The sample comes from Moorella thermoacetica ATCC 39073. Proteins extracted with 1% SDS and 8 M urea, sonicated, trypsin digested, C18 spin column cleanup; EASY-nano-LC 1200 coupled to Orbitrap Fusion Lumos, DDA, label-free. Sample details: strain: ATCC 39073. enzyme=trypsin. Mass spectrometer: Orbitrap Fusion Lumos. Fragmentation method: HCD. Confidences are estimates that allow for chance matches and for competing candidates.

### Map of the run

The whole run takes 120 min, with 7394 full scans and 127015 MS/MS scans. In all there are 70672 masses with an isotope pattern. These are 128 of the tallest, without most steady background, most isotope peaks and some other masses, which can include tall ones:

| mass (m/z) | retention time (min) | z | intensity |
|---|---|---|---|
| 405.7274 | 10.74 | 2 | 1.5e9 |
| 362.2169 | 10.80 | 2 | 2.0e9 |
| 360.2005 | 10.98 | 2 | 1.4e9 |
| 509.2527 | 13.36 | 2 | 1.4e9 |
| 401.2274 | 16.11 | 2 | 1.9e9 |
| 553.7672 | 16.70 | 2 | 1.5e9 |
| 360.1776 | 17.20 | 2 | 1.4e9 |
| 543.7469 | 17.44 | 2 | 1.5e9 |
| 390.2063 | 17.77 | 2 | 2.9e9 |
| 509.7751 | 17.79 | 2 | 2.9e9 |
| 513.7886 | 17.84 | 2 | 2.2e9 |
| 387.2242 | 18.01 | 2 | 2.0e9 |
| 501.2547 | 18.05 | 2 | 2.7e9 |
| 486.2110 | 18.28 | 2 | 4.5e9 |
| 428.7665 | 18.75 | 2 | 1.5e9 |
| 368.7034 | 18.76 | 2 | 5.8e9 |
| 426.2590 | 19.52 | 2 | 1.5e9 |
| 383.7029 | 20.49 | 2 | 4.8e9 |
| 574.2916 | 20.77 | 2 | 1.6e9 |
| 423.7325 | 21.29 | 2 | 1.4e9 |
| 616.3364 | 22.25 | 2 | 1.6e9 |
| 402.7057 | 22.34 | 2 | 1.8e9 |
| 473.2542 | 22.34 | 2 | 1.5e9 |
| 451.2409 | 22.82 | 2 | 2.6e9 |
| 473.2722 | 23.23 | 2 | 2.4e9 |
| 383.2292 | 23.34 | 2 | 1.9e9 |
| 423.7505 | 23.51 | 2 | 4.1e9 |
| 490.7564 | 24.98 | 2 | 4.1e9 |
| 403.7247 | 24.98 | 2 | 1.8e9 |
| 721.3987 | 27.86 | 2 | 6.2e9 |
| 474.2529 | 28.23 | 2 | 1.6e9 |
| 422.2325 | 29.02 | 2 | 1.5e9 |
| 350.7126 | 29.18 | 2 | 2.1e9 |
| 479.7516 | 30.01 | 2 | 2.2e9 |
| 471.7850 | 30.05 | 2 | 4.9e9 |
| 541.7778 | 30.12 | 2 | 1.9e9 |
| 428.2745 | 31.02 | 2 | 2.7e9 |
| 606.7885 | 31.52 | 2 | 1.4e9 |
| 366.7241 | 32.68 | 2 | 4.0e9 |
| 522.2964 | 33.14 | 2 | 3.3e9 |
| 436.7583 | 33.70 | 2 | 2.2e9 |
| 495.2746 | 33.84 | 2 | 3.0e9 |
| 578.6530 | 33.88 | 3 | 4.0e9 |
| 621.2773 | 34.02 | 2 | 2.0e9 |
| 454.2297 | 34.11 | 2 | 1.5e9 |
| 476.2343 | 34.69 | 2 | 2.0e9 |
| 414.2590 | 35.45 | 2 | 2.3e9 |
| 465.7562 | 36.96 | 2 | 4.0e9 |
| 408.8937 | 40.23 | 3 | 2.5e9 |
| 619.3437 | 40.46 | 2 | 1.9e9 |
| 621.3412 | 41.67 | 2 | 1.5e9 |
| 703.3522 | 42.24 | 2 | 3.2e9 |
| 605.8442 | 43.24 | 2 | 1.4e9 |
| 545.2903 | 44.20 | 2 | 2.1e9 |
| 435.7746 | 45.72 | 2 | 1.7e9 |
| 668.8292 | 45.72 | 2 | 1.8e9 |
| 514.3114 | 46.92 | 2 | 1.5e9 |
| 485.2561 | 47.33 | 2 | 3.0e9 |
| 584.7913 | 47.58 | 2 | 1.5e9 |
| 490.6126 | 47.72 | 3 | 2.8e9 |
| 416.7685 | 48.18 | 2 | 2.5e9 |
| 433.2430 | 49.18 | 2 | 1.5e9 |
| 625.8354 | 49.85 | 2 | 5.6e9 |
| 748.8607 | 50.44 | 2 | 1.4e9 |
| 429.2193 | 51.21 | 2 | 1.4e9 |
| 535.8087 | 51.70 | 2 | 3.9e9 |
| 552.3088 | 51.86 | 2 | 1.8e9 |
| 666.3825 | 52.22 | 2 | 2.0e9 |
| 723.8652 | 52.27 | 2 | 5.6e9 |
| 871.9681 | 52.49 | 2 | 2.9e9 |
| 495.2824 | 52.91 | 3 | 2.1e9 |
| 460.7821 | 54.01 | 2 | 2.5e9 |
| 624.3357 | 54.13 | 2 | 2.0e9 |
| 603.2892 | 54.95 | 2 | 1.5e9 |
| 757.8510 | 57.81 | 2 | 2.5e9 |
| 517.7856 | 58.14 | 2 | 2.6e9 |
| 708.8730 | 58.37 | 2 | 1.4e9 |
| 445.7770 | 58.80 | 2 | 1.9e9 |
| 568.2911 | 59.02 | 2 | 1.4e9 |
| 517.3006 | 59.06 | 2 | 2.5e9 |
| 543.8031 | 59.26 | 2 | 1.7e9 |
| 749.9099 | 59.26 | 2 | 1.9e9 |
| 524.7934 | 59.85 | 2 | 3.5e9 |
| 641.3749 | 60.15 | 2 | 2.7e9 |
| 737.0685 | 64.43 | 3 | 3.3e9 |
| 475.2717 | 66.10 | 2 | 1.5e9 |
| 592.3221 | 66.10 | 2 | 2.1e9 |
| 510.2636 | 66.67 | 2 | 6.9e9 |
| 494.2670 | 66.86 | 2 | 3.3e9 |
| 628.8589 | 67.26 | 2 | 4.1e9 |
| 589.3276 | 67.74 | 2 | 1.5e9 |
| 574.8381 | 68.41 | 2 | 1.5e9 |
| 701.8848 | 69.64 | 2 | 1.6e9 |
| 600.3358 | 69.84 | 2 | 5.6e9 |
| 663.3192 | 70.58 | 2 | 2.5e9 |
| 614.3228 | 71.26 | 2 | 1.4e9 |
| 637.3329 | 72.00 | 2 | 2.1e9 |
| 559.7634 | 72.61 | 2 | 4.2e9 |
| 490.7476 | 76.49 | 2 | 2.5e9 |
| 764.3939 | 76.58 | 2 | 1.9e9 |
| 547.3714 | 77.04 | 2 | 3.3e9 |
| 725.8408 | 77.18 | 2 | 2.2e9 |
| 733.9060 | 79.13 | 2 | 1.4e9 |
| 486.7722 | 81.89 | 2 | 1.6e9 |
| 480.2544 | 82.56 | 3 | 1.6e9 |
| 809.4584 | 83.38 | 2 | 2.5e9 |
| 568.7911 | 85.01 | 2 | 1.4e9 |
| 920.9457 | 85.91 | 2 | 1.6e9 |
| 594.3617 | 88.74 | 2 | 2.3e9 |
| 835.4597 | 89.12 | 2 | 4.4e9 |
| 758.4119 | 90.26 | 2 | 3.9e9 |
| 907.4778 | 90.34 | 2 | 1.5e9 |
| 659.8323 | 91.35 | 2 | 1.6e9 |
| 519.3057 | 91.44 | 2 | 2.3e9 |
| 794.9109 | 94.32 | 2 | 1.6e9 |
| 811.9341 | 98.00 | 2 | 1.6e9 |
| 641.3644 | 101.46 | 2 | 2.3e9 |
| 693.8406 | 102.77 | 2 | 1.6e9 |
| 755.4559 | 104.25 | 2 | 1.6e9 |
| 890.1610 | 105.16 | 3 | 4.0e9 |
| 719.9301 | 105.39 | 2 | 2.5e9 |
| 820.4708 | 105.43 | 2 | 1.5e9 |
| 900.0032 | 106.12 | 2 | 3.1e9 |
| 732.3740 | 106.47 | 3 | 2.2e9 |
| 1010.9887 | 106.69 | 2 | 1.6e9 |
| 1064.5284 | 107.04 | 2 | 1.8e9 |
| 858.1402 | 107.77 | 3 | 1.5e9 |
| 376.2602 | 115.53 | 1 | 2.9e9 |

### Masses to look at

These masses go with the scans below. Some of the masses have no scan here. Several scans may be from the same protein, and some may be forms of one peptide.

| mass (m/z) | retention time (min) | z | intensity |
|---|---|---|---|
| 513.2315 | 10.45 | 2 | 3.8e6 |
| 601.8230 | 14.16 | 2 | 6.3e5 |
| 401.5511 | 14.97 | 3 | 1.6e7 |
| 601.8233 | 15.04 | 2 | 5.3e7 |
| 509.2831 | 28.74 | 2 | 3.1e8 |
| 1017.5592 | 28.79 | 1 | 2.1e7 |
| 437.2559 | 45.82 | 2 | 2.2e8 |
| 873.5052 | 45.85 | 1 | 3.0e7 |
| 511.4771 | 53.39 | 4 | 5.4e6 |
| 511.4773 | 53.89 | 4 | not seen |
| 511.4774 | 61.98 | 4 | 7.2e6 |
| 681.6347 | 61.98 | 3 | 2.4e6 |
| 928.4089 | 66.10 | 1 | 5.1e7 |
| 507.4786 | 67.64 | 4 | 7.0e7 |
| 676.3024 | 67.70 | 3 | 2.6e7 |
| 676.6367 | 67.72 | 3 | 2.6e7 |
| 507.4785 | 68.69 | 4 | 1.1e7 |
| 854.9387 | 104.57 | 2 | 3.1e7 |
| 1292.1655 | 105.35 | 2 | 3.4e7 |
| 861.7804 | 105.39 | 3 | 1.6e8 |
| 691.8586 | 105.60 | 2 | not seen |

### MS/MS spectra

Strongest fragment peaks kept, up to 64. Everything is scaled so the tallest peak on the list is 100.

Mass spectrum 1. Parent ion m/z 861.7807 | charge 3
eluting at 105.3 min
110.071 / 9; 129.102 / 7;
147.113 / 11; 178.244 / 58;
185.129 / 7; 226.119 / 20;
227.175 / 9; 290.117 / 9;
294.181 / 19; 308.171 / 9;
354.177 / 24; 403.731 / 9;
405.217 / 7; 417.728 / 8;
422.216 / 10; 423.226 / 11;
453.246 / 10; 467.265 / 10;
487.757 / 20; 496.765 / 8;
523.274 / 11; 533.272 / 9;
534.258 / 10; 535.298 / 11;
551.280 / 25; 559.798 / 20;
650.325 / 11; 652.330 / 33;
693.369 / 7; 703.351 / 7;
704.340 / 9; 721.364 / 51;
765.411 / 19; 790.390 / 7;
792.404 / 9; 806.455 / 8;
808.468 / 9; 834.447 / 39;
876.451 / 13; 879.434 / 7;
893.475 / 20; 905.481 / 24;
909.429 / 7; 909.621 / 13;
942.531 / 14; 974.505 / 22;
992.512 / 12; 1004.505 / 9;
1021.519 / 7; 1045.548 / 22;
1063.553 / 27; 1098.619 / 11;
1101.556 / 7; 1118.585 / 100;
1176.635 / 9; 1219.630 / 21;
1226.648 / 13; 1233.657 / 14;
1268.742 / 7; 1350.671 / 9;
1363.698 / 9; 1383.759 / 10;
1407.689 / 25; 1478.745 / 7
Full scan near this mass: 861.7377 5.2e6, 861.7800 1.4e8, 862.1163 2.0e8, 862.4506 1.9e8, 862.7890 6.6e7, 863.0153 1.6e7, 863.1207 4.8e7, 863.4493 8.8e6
Candidate sequences:
* GLHNLDAIASALGMTPQQLTQEFK (very high)
Source protein: Uncharacterized protein (Moth_1011, Q2RJR4)
Interpreted peaks: y_9+ 1118.585, b_7+ 721.364, b_8+ 834.447, y_5+ 652.330, b_11+ 1063.553, y_12+ 1407.689, y_4+ 551.280, int PQQ 354.177, b_9+ 905.481, b_11-H2O+ 1045.548, b_10-H2O+ 974.505, y_10+ 1219.630, y_9++ 559.798, b_10-H2O++ 487.757, int PQ 226.119, y_7+ 893.475, y_2+ 294.181, y_6+ 765.411, b_13+ 1233.657, y_7-NH3+ 876.451, b_10+ 992.512, b_11-H2O++ 523.274, b_6+ 650.325, b_5+ 535.298, y_3+ 423.226, y_1+ 147.113, b_9++ 453.246, b_4+ 422.216, y_4-NH3+ 534.258, int PQQL 467.265, y_4-H2O+ 533.272, b_12+ 1176.635, imm. H 110.071, b_3+ 308.171, int GMT 290.117, y_11+ 1350.671, y_8-NH3+ 1004.505, b_8++ 417.728, b_10++ 496.765, a_8+ 806.455, y_1-H2O+ 129.102, y_8+ 1021.519, int AI 185.129, y_9-NH3+ 1101.556, a_7+ 693.369, y_3-H2O+ 405.217, b_7-H2O+ 703.351

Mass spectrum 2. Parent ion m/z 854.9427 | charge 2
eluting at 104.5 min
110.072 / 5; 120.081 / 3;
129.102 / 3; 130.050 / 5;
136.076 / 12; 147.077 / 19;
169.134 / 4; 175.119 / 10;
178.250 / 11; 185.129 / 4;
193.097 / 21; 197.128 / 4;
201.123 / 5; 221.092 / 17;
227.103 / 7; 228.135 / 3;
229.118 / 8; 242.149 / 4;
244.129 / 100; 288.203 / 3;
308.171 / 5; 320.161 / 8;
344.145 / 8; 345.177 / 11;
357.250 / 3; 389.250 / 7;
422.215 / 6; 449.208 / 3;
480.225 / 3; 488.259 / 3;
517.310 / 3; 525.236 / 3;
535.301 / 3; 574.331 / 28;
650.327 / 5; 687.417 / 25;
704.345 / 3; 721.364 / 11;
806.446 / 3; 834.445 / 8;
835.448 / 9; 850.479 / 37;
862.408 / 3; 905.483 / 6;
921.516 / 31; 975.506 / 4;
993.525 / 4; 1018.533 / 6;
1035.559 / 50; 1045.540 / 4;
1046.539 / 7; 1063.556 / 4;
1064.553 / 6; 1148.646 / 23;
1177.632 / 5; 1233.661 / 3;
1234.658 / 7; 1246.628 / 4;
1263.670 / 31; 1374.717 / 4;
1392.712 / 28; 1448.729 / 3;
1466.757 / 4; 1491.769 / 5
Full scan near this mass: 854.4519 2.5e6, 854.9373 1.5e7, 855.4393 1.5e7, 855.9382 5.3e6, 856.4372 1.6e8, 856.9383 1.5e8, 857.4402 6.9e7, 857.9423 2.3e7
Relative to scan 1, the neutral mass is about 874.45 Da lighter. The peaks in common include scan 1's b_4+, b_5+, b_6+, b_7+, b_8+, b_9+, b_11+ and b_13+. Moved by the same mass: that scan's y_9+ to 244.129 (y_2+ here), y_10+ to 345.177 (y_3+ here).
Candidate sequences:
* GLHNLDAIASALGMTPQ (very high)
Source protein: Uncharacterized protein (Moth_1011, Q2RJR4)
Interpreted peaks: y_2+ 244.129, a_11+ 1035.559, y_1+ 147.077, y_3+ 345.177, b_7+ 721.364, b_8+ 834.445, y_2-NH3+ 227.103, b_9+ 905.483, b_4+ 422.215, b_3+ 308.171, y_1-NH3+ 130.050, imm. H 110.072, b_6+ 650.327, b_11-H2O+ 1045.540, int ALG 242.149, b_11+ 1063.556, b_5+ 535.301, b_13+ 1233.661, b_15-NH3+ 1448.729

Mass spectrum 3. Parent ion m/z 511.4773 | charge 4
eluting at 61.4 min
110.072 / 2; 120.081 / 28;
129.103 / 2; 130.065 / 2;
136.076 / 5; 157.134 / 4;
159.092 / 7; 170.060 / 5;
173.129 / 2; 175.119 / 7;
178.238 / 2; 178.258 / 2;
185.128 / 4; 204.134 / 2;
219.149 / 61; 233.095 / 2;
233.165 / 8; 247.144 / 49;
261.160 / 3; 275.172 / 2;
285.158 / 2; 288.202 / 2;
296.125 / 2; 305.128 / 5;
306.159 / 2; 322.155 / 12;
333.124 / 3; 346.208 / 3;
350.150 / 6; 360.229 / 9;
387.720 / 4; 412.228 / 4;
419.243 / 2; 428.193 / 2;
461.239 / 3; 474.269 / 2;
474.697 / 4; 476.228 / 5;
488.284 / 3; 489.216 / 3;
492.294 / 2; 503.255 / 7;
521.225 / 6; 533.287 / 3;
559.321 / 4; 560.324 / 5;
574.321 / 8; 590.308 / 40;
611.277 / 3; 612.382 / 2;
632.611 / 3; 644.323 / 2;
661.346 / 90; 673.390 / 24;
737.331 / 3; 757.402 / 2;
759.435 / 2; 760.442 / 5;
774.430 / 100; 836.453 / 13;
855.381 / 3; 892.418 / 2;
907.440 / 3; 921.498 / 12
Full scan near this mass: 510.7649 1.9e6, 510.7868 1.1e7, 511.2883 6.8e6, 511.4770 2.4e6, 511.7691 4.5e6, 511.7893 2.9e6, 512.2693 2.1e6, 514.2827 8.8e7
Candidate sequences:
* FPGLHGMFDPEDSHPGM(+15.99)R (high)
Source protein: Uncharacterized protein (Moth_1011, Q2RJR4)
Interpreted peaks: imm. F 120.081, y_2+ 322.155, y_1+ 175.119, y_9++ 521.225, y_2-NH3+ 305.128, y_4+ 476.228, y_4-CH4SO+ 412.228, y_17+++ 632.611, imm. H 110.072
Probably mixed in: VFIAGNLMR [z=2] - b_2+ 247.144, y_2+ 306.159, b_3+ 360.229, y_3+ 419.243, b_5+ 488.284, y_4+ 533.287, y_5+ 590.308, y_6+ 661.346, y_7+ 774.430, y_8+ 921.498

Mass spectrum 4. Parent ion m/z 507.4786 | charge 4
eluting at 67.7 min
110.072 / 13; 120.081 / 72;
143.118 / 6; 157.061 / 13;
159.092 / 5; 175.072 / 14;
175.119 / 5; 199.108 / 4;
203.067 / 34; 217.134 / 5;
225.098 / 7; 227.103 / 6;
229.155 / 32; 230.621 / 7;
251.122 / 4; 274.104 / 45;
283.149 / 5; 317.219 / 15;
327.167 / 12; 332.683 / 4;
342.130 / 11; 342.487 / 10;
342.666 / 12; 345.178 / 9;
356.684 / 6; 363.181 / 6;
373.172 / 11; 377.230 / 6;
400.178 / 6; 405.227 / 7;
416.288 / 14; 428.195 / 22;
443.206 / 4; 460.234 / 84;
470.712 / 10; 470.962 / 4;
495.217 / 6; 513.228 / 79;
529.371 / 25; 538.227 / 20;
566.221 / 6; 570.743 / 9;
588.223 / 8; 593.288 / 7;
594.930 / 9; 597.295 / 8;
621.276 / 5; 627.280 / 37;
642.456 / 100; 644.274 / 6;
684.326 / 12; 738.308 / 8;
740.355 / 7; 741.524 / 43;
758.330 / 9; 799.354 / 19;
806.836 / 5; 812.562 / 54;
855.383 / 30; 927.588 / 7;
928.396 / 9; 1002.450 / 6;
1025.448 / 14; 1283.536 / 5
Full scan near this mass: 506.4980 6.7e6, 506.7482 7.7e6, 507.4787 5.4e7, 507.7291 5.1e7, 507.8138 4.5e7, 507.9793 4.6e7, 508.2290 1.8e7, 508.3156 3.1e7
Compared with scan 3, the neutral mass is about 15.99 Da lighter. Recurring here: that scan's y_1+. Moved by the same mass, divided by the ion's charge: that scan's y_4+ to 460.234, y_9++ to 513.228, y_17+++ to 627.280.
Candidate sequences:
* FPGLHGMFDPEDSHPGMR (very high)
Source protein: Uncharacterized protein (Moth_1011, Q2RJR4)
Interpreted peaks: y_4+ 460.234, y_9++ 513.228, imm. F 120.081, y_17+++ 627.280, y_14+++ 538.227, y_7+ 799.354, y_9+ 1025.448, imm. H 110.072, y_6++ 342.666, y_6+ 684.326, int DPE 342.130, y_9+++ 342.487, y_17++++ 470.712, y_8+ 928.396, y_10++ 570.743, y_16+++ 594.930, y_13++ 738.308, y_5+ 597.295, int PGLHGM 593.288, int PGLH 405.227, b_7+ 740.355, int SH 225.098, y_4++ 230.621, int PEDSH 566.221, int PE 227.103, b_9+ 1002.450, y_3+ 363.181, y_11++ 644.274, y_7++ 400.178, a_2+ 217.134, y_1+ 175.119, y_14++ 806.836, int PE-CO 199.108, y_4-NH3+ 443.206, y_17++++ isotope 470.962
Probably mixed in: SDAVLLVGLK [z=2] - b_2+ 203.067, b_3+ 274.104, y_3+ 317.219, b_4+ 373.172, y_4+ 416.288, y_5+ 529.371, y_6+ 642.456, y_7+ 741.524, y_8+ 812.562, y_9+ 927.588

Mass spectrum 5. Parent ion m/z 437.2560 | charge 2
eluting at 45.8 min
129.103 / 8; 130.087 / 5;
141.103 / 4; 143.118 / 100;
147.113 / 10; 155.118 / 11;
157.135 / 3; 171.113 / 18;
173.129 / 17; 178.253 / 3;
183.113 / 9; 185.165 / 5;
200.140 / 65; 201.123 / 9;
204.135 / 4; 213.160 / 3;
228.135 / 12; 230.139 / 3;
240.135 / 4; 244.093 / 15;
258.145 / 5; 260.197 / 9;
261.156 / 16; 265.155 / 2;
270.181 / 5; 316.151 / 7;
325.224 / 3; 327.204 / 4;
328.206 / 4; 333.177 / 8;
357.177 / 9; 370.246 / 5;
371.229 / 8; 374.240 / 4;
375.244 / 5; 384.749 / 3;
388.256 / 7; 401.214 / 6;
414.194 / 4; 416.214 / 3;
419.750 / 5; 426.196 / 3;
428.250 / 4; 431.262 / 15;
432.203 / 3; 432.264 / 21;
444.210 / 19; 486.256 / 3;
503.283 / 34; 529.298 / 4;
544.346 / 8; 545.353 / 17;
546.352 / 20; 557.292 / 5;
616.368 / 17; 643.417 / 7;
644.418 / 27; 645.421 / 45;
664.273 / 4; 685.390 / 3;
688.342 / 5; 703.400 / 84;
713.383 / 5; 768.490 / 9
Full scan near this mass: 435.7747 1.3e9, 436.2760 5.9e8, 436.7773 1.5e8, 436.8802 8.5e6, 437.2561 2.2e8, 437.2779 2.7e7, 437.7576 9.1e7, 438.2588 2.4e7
Candidate sequences:
* GLSLDQIK (very high)
Source protein: Uncharacterized protein (Moth_1011, Q2RJR4)
Interpreted peaks: a_2+ 143.118, y_6+ 703.400, y_4+ 503.283, int SLDQ 444.210, b_2+ 171.113, y_5+ 616.368, y_1+ 147.113, y_2+ 260.197, int LDQ 357.177, b_4+ 371.229, y_1-H2O+ 129.103, y_3+ 388.256, int SLD 316.151, y_3-H2O+ 370.246, b_3+ 258.145, y_1-NH3+ 130.087, prec-H2O++ 428.250, b_3-H2O+ 240.135, b_5+ 486.256, y_6-H2O+ 685.390
Probably mixed in: NIVIGLGGK [z=2] - y_2+ 204.135, b_2+ 228.135, y_3+ 261.156, b_3+ 327.204, y_4+ 374.240, y_5+ 431.262, y_6+ 544.346, y_7+ 643.417

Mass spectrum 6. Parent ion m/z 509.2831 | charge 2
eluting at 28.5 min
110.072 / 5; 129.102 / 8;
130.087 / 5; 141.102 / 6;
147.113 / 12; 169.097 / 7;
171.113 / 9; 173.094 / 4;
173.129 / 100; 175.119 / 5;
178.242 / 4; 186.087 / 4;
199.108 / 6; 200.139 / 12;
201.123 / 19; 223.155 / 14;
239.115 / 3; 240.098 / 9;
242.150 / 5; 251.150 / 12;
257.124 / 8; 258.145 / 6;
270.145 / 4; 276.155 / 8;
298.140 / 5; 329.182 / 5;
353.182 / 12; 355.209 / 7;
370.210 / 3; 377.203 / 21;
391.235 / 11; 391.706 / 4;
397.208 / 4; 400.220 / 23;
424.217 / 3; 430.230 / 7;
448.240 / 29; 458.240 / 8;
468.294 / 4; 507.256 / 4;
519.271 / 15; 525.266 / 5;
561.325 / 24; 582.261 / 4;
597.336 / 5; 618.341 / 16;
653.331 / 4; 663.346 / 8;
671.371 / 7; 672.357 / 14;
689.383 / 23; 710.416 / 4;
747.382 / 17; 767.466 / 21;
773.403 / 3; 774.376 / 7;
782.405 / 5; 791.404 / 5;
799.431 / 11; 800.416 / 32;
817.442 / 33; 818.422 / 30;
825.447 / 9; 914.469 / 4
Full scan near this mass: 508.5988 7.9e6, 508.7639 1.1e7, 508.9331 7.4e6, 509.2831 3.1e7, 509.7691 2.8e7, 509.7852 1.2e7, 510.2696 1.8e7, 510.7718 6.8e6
Candidate sequences:
* SLQQLATEK (very high)
Source protein: Uncharacterized protein (Moth_1011, Q2RJR4)
Interpreted peaks: a_2+ 173.129, y_7+ 817.442, y_7-NH3+ 800.416, y_4+ 448.240, y_5+ 561.325, y_7-H2O++ 400.220, y_6+ 689.383, y_3+ 377.203, b_2+ 201.123, y_6-NH3+ 672.357, y_1+ 147.113, y_7-H2O+ 799.431, int QQ 257.124, y_1-H2O+ 129.102, y_2+ 276.155, y_6-H2O+ 671.371, y_4-H2O+ 430.230, y_2-H2O+ 258.145, y_1-NH3+ 130.087, int LQ 242.150, b_3+ 329.182, int AT 173.094, int LQQ 370.210
Probably mixed in: TPAEVALC(+57.02)R [z=2] - y_1+ 175.119, b_2+ 199.108, b_3+ 270.145, y_4+ 519.271, y_5+ 618.341, y_6+ 747.382, y_7+ 818.422

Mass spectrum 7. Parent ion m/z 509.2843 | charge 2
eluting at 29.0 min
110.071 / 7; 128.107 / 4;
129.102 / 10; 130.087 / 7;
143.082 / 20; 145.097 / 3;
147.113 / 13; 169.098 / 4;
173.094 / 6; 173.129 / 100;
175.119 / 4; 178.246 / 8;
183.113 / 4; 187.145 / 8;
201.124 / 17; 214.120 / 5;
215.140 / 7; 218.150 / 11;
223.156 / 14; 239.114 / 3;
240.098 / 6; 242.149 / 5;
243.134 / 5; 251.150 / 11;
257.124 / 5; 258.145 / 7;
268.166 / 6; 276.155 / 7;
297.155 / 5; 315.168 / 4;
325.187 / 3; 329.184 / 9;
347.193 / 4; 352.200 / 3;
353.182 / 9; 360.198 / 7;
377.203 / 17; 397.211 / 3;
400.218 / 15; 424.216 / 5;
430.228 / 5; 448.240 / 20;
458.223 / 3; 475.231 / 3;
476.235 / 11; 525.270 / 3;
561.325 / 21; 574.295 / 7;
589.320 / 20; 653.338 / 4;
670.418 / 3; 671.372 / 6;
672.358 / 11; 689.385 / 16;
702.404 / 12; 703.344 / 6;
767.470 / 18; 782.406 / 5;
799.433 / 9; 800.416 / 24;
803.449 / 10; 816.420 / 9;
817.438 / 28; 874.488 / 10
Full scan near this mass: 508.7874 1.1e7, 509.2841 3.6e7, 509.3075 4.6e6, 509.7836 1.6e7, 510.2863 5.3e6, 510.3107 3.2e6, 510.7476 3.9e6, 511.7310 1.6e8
Same precursor as scan 6 and at about the same time. Recurring here: that scan's b_3+, y_1+, y_2+, y_3+, y_4+, y_5+, y_6+ and y_7+.
Candidate sequences:
* SLQQLATEK (very high)
Source protein: Uncharacterized protein (Moth_1011, Q2RJR4)
Interpreted peaks: a_2+ 173.129, y_7+ 817.438, y_7-NH3+ 800.416, y_5+ 561.325, y_4+ 448.240, y_3+ 377.203, b_2+ 201.124, y_6+ 689.385, y_7-H2O++ 400.218, y_1+ 147.113, y_6-NH3+ 672.358, y_1-H2O+ 129.102, y_7-H2O+ 799.433, b_3+ 329.184, y_2-H2O+ 258.145, y_1-NH3+ 130.087, y_2+ 276.155, y_6-H2O+ 671.372, int AT 173.094, int QQ 257.124, y_4-H2O+ 430.228, int LQ 242.149, b_2-H2O+ 183.113, int AT-CO 145.097

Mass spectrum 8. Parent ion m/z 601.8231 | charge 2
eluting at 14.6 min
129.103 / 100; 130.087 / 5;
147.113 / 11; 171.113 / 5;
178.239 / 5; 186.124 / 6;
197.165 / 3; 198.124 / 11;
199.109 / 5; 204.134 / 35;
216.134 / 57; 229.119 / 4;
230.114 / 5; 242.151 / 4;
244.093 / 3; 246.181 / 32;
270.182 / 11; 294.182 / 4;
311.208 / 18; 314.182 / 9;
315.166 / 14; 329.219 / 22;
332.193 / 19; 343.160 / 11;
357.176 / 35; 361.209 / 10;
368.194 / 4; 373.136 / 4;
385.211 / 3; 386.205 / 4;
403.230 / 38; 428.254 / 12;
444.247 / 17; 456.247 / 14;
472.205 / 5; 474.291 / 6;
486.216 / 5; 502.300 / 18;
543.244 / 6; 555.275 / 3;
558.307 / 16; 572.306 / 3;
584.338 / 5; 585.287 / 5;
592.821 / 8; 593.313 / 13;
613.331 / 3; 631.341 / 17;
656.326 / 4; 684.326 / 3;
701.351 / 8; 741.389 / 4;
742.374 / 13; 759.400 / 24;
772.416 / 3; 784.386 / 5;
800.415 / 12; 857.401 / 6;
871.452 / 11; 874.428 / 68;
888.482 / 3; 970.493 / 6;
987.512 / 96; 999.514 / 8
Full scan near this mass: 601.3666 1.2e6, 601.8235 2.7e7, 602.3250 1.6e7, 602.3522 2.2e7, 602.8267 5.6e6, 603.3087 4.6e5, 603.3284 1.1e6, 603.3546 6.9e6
Candidate sequences:
* SKLDQEVAQGK (very high)
Source protein: Uncharacterized protein (Moth_1011, Q2RJR4)
Interpreted peaks: y_1-H2O+ 129.103, y_9+ 987.512, y_8+ 874.428, b_2+ 216.134, y_4+ 403.230, int LDQ 357.176, y_2+ 204.134, y_7+ 759.400, b_3+ 329.219, y_3+ 332.193, y_5+ 502.300, b_3-H2O+ 311.208, y_6+ 631.341, b_4+ 444.247, y_10++ 558.307, y_3-NH3+ 315.166, prec-NH3++ 593.313, y_7-NH3+ 742.374, b_7+ 800.415, y_1+ 147.113, b_8+ 871.452, b_2-H2O+ 198.124, y_3-H2O+ 314.182, b_6+ 701.351, b_9+ 999.514, prec-H2O++ 592.821, y_9-NH3+ 970.493, y_2-H2O+ 186.124, y_8-NH3+ 857.401, y_1-NH3+ 130.087, int DQEV 472.205, int VA 171.113, b_2-NH3+ 199.109, int DQE 373.136, int LD 229.119, y_7-H2O+ 741.389, y_4-NH3+ 386.205, y_6-H2O+ 613.331, b_5+ 572.306, b_5-NH3+ 555.275, b_6-NH3+ 684.326, a_7+ 772.416, int DQ 244.093

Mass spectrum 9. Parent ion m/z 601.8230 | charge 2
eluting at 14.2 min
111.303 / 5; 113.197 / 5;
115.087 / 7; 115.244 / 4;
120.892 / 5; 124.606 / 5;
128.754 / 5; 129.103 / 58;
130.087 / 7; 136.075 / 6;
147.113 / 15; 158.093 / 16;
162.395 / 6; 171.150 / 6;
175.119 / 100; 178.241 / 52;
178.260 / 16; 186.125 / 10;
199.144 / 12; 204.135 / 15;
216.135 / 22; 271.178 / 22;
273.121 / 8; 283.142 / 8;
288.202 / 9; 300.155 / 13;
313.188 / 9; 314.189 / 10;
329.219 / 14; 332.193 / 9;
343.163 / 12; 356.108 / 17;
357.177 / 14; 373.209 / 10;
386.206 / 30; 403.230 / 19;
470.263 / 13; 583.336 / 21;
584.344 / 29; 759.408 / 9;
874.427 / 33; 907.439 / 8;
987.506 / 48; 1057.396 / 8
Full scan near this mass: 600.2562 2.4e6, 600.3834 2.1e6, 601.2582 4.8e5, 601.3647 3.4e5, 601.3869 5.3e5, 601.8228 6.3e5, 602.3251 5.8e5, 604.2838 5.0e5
The same precursor as scan 8 and at about the same time. Shared peaks include scan 8's b_3+, y_1+, y_2+, y_3+, y_4+, y_7+, y_8+ and y_9+.
Candidate sequences:
* SKLDQEVAQGK (very high)
Source protein: Uncharacterized protein (Moth_1011, Q2RJR4)
Interpreted peaks: y_1-H2O+ 129.103, y_9+ 987.506, y_8+ 874.427, y_4-NH3+ 386.206, b_2+ 216.135, y_4+ 403.230, y_2+ 204.135, y_1+ 147.113, int LDQ 357.177, b_3+ 329.219, int EVA 300.155, y_2-H2O+ 186.125, y_7+ 759.408, y_3+ 332.193, y_1-NH3+ 130.087

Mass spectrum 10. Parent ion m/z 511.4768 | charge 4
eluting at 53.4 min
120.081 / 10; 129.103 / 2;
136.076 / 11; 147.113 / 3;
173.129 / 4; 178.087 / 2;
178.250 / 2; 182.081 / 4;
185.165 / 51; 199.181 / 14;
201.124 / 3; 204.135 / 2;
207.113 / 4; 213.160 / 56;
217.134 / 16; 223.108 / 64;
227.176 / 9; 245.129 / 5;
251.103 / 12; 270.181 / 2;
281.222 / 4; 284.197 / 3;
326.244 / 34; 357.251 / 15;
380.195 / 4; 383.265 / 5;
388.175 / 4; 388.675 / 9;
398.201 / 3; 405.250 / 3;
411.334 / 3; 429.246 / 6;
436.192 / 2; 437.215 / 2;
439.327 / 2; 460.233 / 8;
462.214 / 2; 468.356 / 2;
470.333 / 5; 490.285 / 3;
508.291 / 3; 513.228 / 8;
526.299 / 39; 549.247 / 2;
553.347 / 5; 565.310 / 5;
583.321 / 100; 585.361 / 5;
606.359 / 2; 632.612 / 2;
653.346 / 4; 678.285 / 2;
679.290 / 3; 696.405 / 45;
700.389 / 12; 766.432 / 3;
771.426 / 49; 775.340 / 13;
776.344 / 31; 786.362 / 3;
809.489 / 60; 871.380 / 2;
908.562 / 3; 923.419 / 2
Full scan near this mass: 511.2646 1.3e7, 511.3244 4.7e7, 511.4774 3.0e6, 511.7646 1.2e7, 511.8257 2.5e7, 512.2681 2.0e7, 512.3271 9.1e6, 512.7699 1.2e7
Relative to scan 4, the neutral mass is about 15.99 Da heavier. Recurring here: that scan's y_4+ and y_9++. Moved by the same mass, divided by the ion's charge: that scan's y_17+++ to 632.612.
Candidate sequences:
* FPGLHGM(+15.99)FDPEDSHPGMR (high)
Source protein: Uncharacterized protein (Moth_1011, Q2RJR4)
Interpreted peaks: a_2+ 217.134, imm. F 120.081, y_4+ 460.233, y_9++ 513.228, b_2+ 245.129, y_15++++ 436.192, y_15++ 871.380, b_10-H2O++ 549.247, y_17+++ 632.612
Probably mixed in: LVLLGPPGAGK [z=2] - y_1+ 147.113, y_2+ 204.135, b_2+ 213.160, b_3+ 326.244, y_5+ 429.246, b_4+ 439.327, y_6+ 526.299, y_7+ 583.321, y_8+ 696.405, y_9+ 809.489, y_10+ 908.562

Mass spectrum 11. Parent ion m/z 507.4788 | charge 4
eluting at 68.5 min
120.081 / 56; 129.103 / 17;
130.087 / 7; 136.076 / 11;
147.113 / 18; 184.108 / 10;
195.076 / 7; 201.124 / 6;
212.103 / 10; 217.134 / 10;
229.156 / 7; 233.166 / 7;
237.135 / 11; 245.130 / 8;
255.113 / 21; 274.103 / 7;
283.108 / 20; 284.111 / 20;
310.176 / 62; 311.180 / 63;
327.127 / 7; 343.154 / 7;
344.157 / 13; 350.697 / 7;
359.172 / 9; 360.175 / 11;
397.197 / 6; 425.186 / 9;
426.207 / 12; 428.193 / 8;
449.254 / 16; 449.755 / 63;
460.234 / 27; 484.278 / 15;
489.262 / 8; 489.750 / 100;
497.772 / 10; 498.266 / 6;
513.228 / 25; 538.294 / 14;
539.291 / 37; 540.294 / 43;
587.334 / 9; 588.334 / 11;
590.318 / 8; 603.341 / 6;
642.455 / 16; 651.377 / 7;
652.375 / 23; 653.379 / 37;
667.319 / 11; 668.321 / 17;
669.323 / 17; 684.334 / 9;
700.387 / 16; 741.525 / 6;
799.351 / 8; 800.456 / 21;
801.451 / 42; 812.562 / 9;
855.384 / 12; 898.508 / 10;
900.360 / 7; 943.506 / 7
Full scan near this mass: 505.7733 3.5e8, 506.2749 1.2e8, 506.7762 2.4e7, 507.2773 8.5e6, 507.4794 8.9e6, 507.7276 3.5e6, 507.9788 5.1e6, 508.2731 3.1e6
The same precursor as scan 4. Recurring here: scan 4's y_4+, y_6+, y_7+ and y_9++.
Candidate sequences:
* FPGLHGMFDPEDSHPGMR (high)
Source protein: Uncharacterized protein (Moth_1011, Q2RJR4)
Interpreted peaks: imm. F 120.081, y_4+ 460.234, y_9++ 513.228, a_2+ 217.134, y_6+ 684.334, y_7+ 799.351, b_2+ 245.130
Probably mixed in: SDAVLLVGLK [z=2] - y_1+ 147.113, b_3+ 274.103, y_6+ 642.455, y_7+ 741.525, y_8+ 812.562

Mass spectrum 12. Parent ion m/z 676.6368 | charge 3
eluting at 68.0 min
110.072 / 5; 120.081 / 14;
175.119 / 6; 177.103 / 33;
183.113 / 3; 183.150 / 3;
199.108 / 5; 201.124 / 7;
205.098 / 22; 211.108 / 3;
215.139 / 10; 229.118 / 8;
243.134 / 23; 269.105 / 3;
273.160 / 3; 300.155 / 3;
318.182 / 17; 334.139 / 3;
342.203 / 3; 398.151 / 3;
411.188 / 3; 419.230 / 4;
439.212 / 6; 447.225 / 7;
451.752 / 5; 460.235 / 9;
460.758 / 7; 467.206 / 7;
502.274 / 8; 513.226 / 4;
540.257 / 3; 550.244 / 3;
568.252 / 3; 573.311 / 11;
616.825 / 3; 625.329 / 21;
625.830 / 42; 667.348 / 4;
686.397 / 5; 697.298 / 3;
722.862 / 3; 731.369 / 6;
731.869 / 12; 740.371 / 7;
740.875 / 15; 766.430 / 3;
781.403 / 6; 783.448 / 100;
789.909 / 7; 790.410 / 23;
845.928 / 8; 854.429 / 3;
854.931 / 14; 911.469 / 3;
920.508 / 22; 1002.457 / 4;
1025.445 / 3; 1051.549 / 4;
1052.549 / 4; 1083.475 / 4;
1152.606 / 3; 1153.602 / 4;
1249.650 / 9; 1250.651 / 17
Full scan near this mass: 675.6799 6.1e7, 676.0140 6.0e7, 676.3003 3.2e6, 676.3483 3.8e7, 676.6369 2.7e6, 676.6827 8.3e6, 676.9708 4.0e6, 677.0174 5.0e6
Candidate sequences: no reliable match

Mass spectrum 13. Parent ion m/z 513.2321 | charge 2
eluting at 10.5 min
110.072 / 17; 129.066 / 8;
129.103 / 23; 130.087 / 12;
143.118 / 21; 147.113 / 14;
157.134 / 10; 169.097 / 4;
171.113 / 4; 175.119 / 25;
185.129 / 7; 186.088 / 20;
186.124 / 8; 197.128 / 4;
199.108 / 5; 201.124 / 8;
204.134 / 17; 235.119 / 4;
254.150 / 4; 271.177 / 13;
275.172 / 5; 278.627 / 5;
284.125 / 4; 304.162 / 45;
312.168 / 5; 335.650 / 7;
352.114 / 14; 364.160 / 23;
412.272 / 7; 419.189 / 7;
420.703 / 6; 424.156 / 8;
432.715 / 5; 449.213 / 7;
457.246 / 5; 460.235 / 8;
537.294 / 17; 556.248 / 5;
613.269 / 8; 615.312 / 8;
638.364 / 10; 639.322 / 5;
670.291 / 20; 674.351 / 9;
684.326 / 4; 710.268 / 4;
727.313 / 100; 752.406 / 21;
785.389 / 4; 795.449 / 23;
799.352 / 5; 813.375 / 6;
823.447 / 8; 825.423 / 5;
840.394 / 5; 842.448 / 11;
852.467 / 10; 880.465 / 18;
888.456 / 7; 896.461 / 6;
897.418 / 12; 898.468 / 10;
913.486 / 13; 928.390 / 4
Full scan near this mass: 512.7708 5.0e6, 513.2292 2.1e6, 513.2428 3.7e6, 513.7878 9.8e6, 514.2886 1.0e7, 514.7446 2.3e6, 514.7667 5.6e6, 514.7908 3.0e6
Against scan 4, the neutral mass is about 1001.44 Da lighter. Recurring here: that scan's y_1+, y_4+, y_6+, y_7+ and y_8+.
Candidate sequences:
* PEDSHPGMR (moderate)
Source protein: Uncharacterized protein (Moth_1011, Q2RJR4), if the peptide is right
Interpreted peaks: y_1+ 175.119, imm. H 110.072, y_4+ 460.235, a_2+ 199.108, y_7+ 799.352, y_8+ 928.390, y_6+ 684.326

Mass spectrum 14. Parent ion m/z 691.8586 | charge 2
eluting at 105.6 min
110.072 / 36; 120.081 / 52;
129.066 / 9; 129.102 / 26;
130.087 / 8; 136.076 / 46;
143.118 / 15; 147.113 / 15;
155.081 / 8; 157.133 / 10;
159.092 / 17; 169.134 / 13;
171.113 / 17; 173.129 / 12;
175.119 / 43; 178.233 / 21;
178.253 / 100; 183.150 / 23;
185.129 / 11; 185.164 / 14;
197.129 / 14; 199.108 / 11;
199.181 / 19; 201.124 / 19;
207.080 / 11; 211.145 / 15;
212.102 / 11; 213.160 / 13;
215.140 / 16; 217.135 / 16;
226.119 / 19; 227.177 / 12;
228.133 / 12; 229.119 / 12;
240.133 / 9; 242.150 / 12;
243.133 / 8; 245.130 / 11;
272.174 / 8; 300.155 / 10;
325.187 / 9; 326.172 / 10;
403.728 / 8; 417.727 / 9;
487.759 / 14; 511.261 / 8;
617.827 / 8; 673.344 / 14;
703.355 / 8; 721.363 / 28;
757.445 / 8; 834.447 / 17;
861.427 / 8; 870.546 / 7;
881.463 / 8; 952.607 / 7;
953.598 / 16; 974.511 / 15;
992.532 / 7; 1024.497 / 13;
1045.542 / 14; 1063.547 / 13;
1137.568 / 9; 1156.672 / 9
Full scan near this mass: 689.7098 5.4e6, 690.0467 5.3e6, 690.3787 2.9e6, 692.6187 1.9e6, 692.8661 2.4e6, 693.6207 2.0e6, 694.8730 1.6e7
Against scan 2, the neutral mass is about 326.17 Da lighter. Shared peaks include that scan's b_7+, b_8+ and b_11+.
Candidate sequences:
* GLHNLDAIASALGM (high)
Source protein: Uncharacterized protein (Moth_1011, Q2RJR4)
Interpreted peaks: imm. H 110.072, b_7+ 721.363, b_8+ 834.447, b_2+ 171.113, b_10-H2O+ 974.511, a_2+ 143.118, b_10-H2O++ 487.759, b_11-H2O+ 1045.542, b_11+ 1063.547, y_2+ 207.080, b_8++ 417.727, b_7-H2O+ 703.355

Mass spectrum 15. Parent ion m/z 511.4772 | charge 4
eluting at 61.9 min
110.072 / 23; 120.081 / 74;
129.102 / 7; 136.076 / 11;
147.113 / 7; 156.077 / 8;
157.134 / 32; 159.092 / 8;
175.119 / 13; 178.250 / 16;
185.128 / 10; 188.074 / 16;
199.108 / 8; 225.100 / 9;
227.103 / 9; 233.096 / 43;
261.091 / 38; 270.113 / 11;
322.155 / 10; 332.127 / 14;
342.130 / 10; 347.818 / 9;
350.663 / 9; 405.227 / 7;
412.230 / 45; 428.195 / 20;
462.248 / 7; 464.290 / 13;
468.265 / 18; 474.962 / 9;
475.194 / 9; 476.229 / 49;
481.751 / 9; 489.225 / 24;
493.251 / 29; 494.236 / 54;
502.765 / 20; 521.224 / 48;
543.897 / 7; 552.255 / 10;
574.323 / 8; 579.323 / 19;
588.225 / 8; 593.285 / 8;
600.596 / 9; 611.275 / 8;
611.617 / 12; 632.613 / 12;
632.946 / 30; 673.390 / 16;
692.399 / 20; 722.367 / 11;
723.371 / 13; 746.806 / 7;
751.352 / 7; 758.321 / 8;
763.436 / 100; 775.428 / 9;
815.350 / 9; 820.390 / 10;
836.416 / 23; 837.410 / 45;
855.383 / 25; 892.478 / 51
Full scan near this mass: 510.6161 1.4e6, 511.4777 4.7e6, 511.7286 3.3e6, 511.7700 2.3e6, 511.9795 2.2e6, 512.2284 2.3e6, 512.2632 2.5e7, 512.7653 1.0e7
The same precursor as scan 3 and at about the same time. The peaks in common include scan 3's y_1+, y_2+, y_4+, y_9++ and y_17+++.
Candidate sequences:
* FPGLHGMFDPEDSHPGM(+15.99)R (high)
Source protein: Uncharacterized protein (Moth_1011, Q2RJR4)
Interpreted peaks: imm. F 120.081, y_4+ 476.229, y_9++ 521.224, y_4-CH4SO+ 412.230, y_9-CH4SO++ 489.225, imm. H 110.072, y_1+ 175.119, y_17+++ 632.613, y_2+ 322.155, int DPE 342.130, y_7+ 815.350, y_6++ 350.663, y_9+++ 347.818, int PGLHGM 593.285, y_7-CH4SO+ 751.352, int PGLH 405.227, int PGLHG 462.248
Probably mixed in: MEAIDFAVK [z=2] - y_1+ 147.113, b_2+ 261.091, b_3+ 332.127, y_4+ 464.290, y_6+ 692.399, y_7+ 763.436, y_8+ 892.478

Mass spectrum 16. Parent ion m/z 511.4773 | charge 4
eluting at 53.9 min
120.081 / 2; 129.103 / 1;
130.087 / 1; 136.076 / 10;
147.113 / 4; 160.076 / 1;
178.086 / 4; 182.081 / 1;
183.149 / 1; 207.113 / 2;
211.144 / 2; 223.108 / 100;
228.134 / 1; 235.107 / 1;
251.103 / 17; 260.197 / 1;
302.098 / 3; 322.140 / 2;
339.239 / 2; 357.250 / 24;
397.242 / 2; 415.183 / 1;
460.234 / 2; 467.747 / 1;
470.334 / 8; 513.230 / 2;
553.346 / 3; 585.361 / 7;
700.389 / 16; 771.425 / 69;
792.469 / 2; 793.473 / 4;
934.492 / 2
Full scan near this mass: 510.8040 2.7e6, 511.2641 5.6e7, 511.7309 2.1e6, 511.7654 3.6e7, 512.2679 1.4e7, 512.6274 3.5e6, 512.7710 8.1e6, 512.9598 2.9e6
Candidate sequences:
* FPGLHGM(+15.99)FDPEDSHPGMR (low)
Source protein: Uncharacterized protein (Moth_1011, Q2RJR4), if the peptide is right
Interpreted peaks: imm. F 120.081, y_4+ 460.234, y_9++ 513.230
Probably mixed in: SYADDLPLK [z=2] - y_1+ 147.113, b_2+ 251.103, y_2+ 260.197, b_3+ 322.140, y_3+ 357.250, y_4+ 470.334, y_5+ 585.361, y_6+ 700.389, y_7+ 771.425, y_8+ 934.492

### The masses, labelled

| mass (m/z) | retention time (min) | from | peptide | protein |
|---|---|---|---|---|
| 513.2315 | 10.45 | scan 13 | PEDSHPGMR (uncertain) | Uncharacterized protein (Q2RJR4), if the peptide is right |
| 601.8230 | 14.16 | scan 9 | SKLDQEVAQGK | Uncharacterized protein (Q2RJR4) |
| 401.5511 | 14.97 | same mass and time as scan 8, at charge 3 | SKLDQEVAQGK | Uncharacterized protein (Q2RJR4) |
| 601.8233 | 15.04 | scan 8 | SKLDQEVAQGK | Uncharacterized protein (Q2RJR4) |
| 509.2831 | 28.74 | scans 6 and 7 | SLQQLATEK | Uncharacterized protein (Q2RJR4) |
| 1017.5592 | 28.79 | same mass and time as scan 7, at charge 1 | SLQQLATEK | Uncharacterized protein (Q2RJR4) |
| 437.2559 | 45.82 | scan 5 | GLSLDQIK | Uncharacterized protein (Q2RJR4) |
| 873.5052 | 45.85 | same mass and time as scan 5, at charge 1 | GLSLDQIK | Uncharacterized protein (Q2RJR4) |
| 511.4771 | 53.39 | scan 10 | FPGLHGM(+15.99)FDPEDSHPGMR | Uncharacterized protein (Q2RJR4) |
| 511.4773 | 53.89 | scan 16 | FPGLHGM(+15.99)FDPEDSHPGMR (uncertain) | Uncharacterized protein (Q2RJR4), if the peptide is right |
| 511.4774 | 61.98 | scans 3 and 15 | FPGLHGMFDPEDSHPGM(+15.99)R | Uncharacterized protein (Q2RJR4) |
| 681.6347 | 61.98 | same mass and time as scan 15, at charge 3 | FPGLHGMFDPEDSHPGM(+15.99)R | Uncharacterized protein (Q2RJR4) |
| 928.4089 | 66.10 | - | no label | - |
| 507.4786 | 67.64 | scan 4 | FPGLHGMFDPEDSHPGMR | Uncharacterized protein (Q2RJR4) |
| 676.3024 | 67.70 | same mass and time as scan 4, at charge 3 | FPGLHGMFDPEDSHPGMR | Uncharacterized protein (Q2RJR4) |
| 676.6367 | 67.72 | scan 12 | no label | - |
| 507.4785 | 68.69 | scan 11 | FPGLHGMFDPEDSHPGMR | Uncharacterized protein (Q2RJR4) |
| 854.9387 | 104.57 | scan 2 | GLHNLDAIASALGMTPQ | Uncharacterized protein (Q2RJR4) |
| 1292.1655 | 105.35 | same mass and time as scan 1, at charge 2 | GLHNLDAIASALGMTPQQLTQEFK | Uncharacterized protein (Q2RJR4) |
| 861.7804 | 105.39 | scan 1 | GLHNLDAIASALGMTPQQLTQEFK | Uncharacterized protein (Q2RJR4) |
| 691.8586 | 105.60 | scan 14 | GLHNLDAIASALGM | Uncharacterized protein (Q2RJR4) |

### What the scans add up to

- Scans 1, 2, 3, 4, 5, 6, 7, 8, 9, 10, 11, 14 and 15: 7 peptides of Uncharacterized protein (Moth_1011, Q2RJR4). These scans cover residues 97-138, 142-158 and 167-177 of its 203 residues. Scans 13 and 16 may belong here too.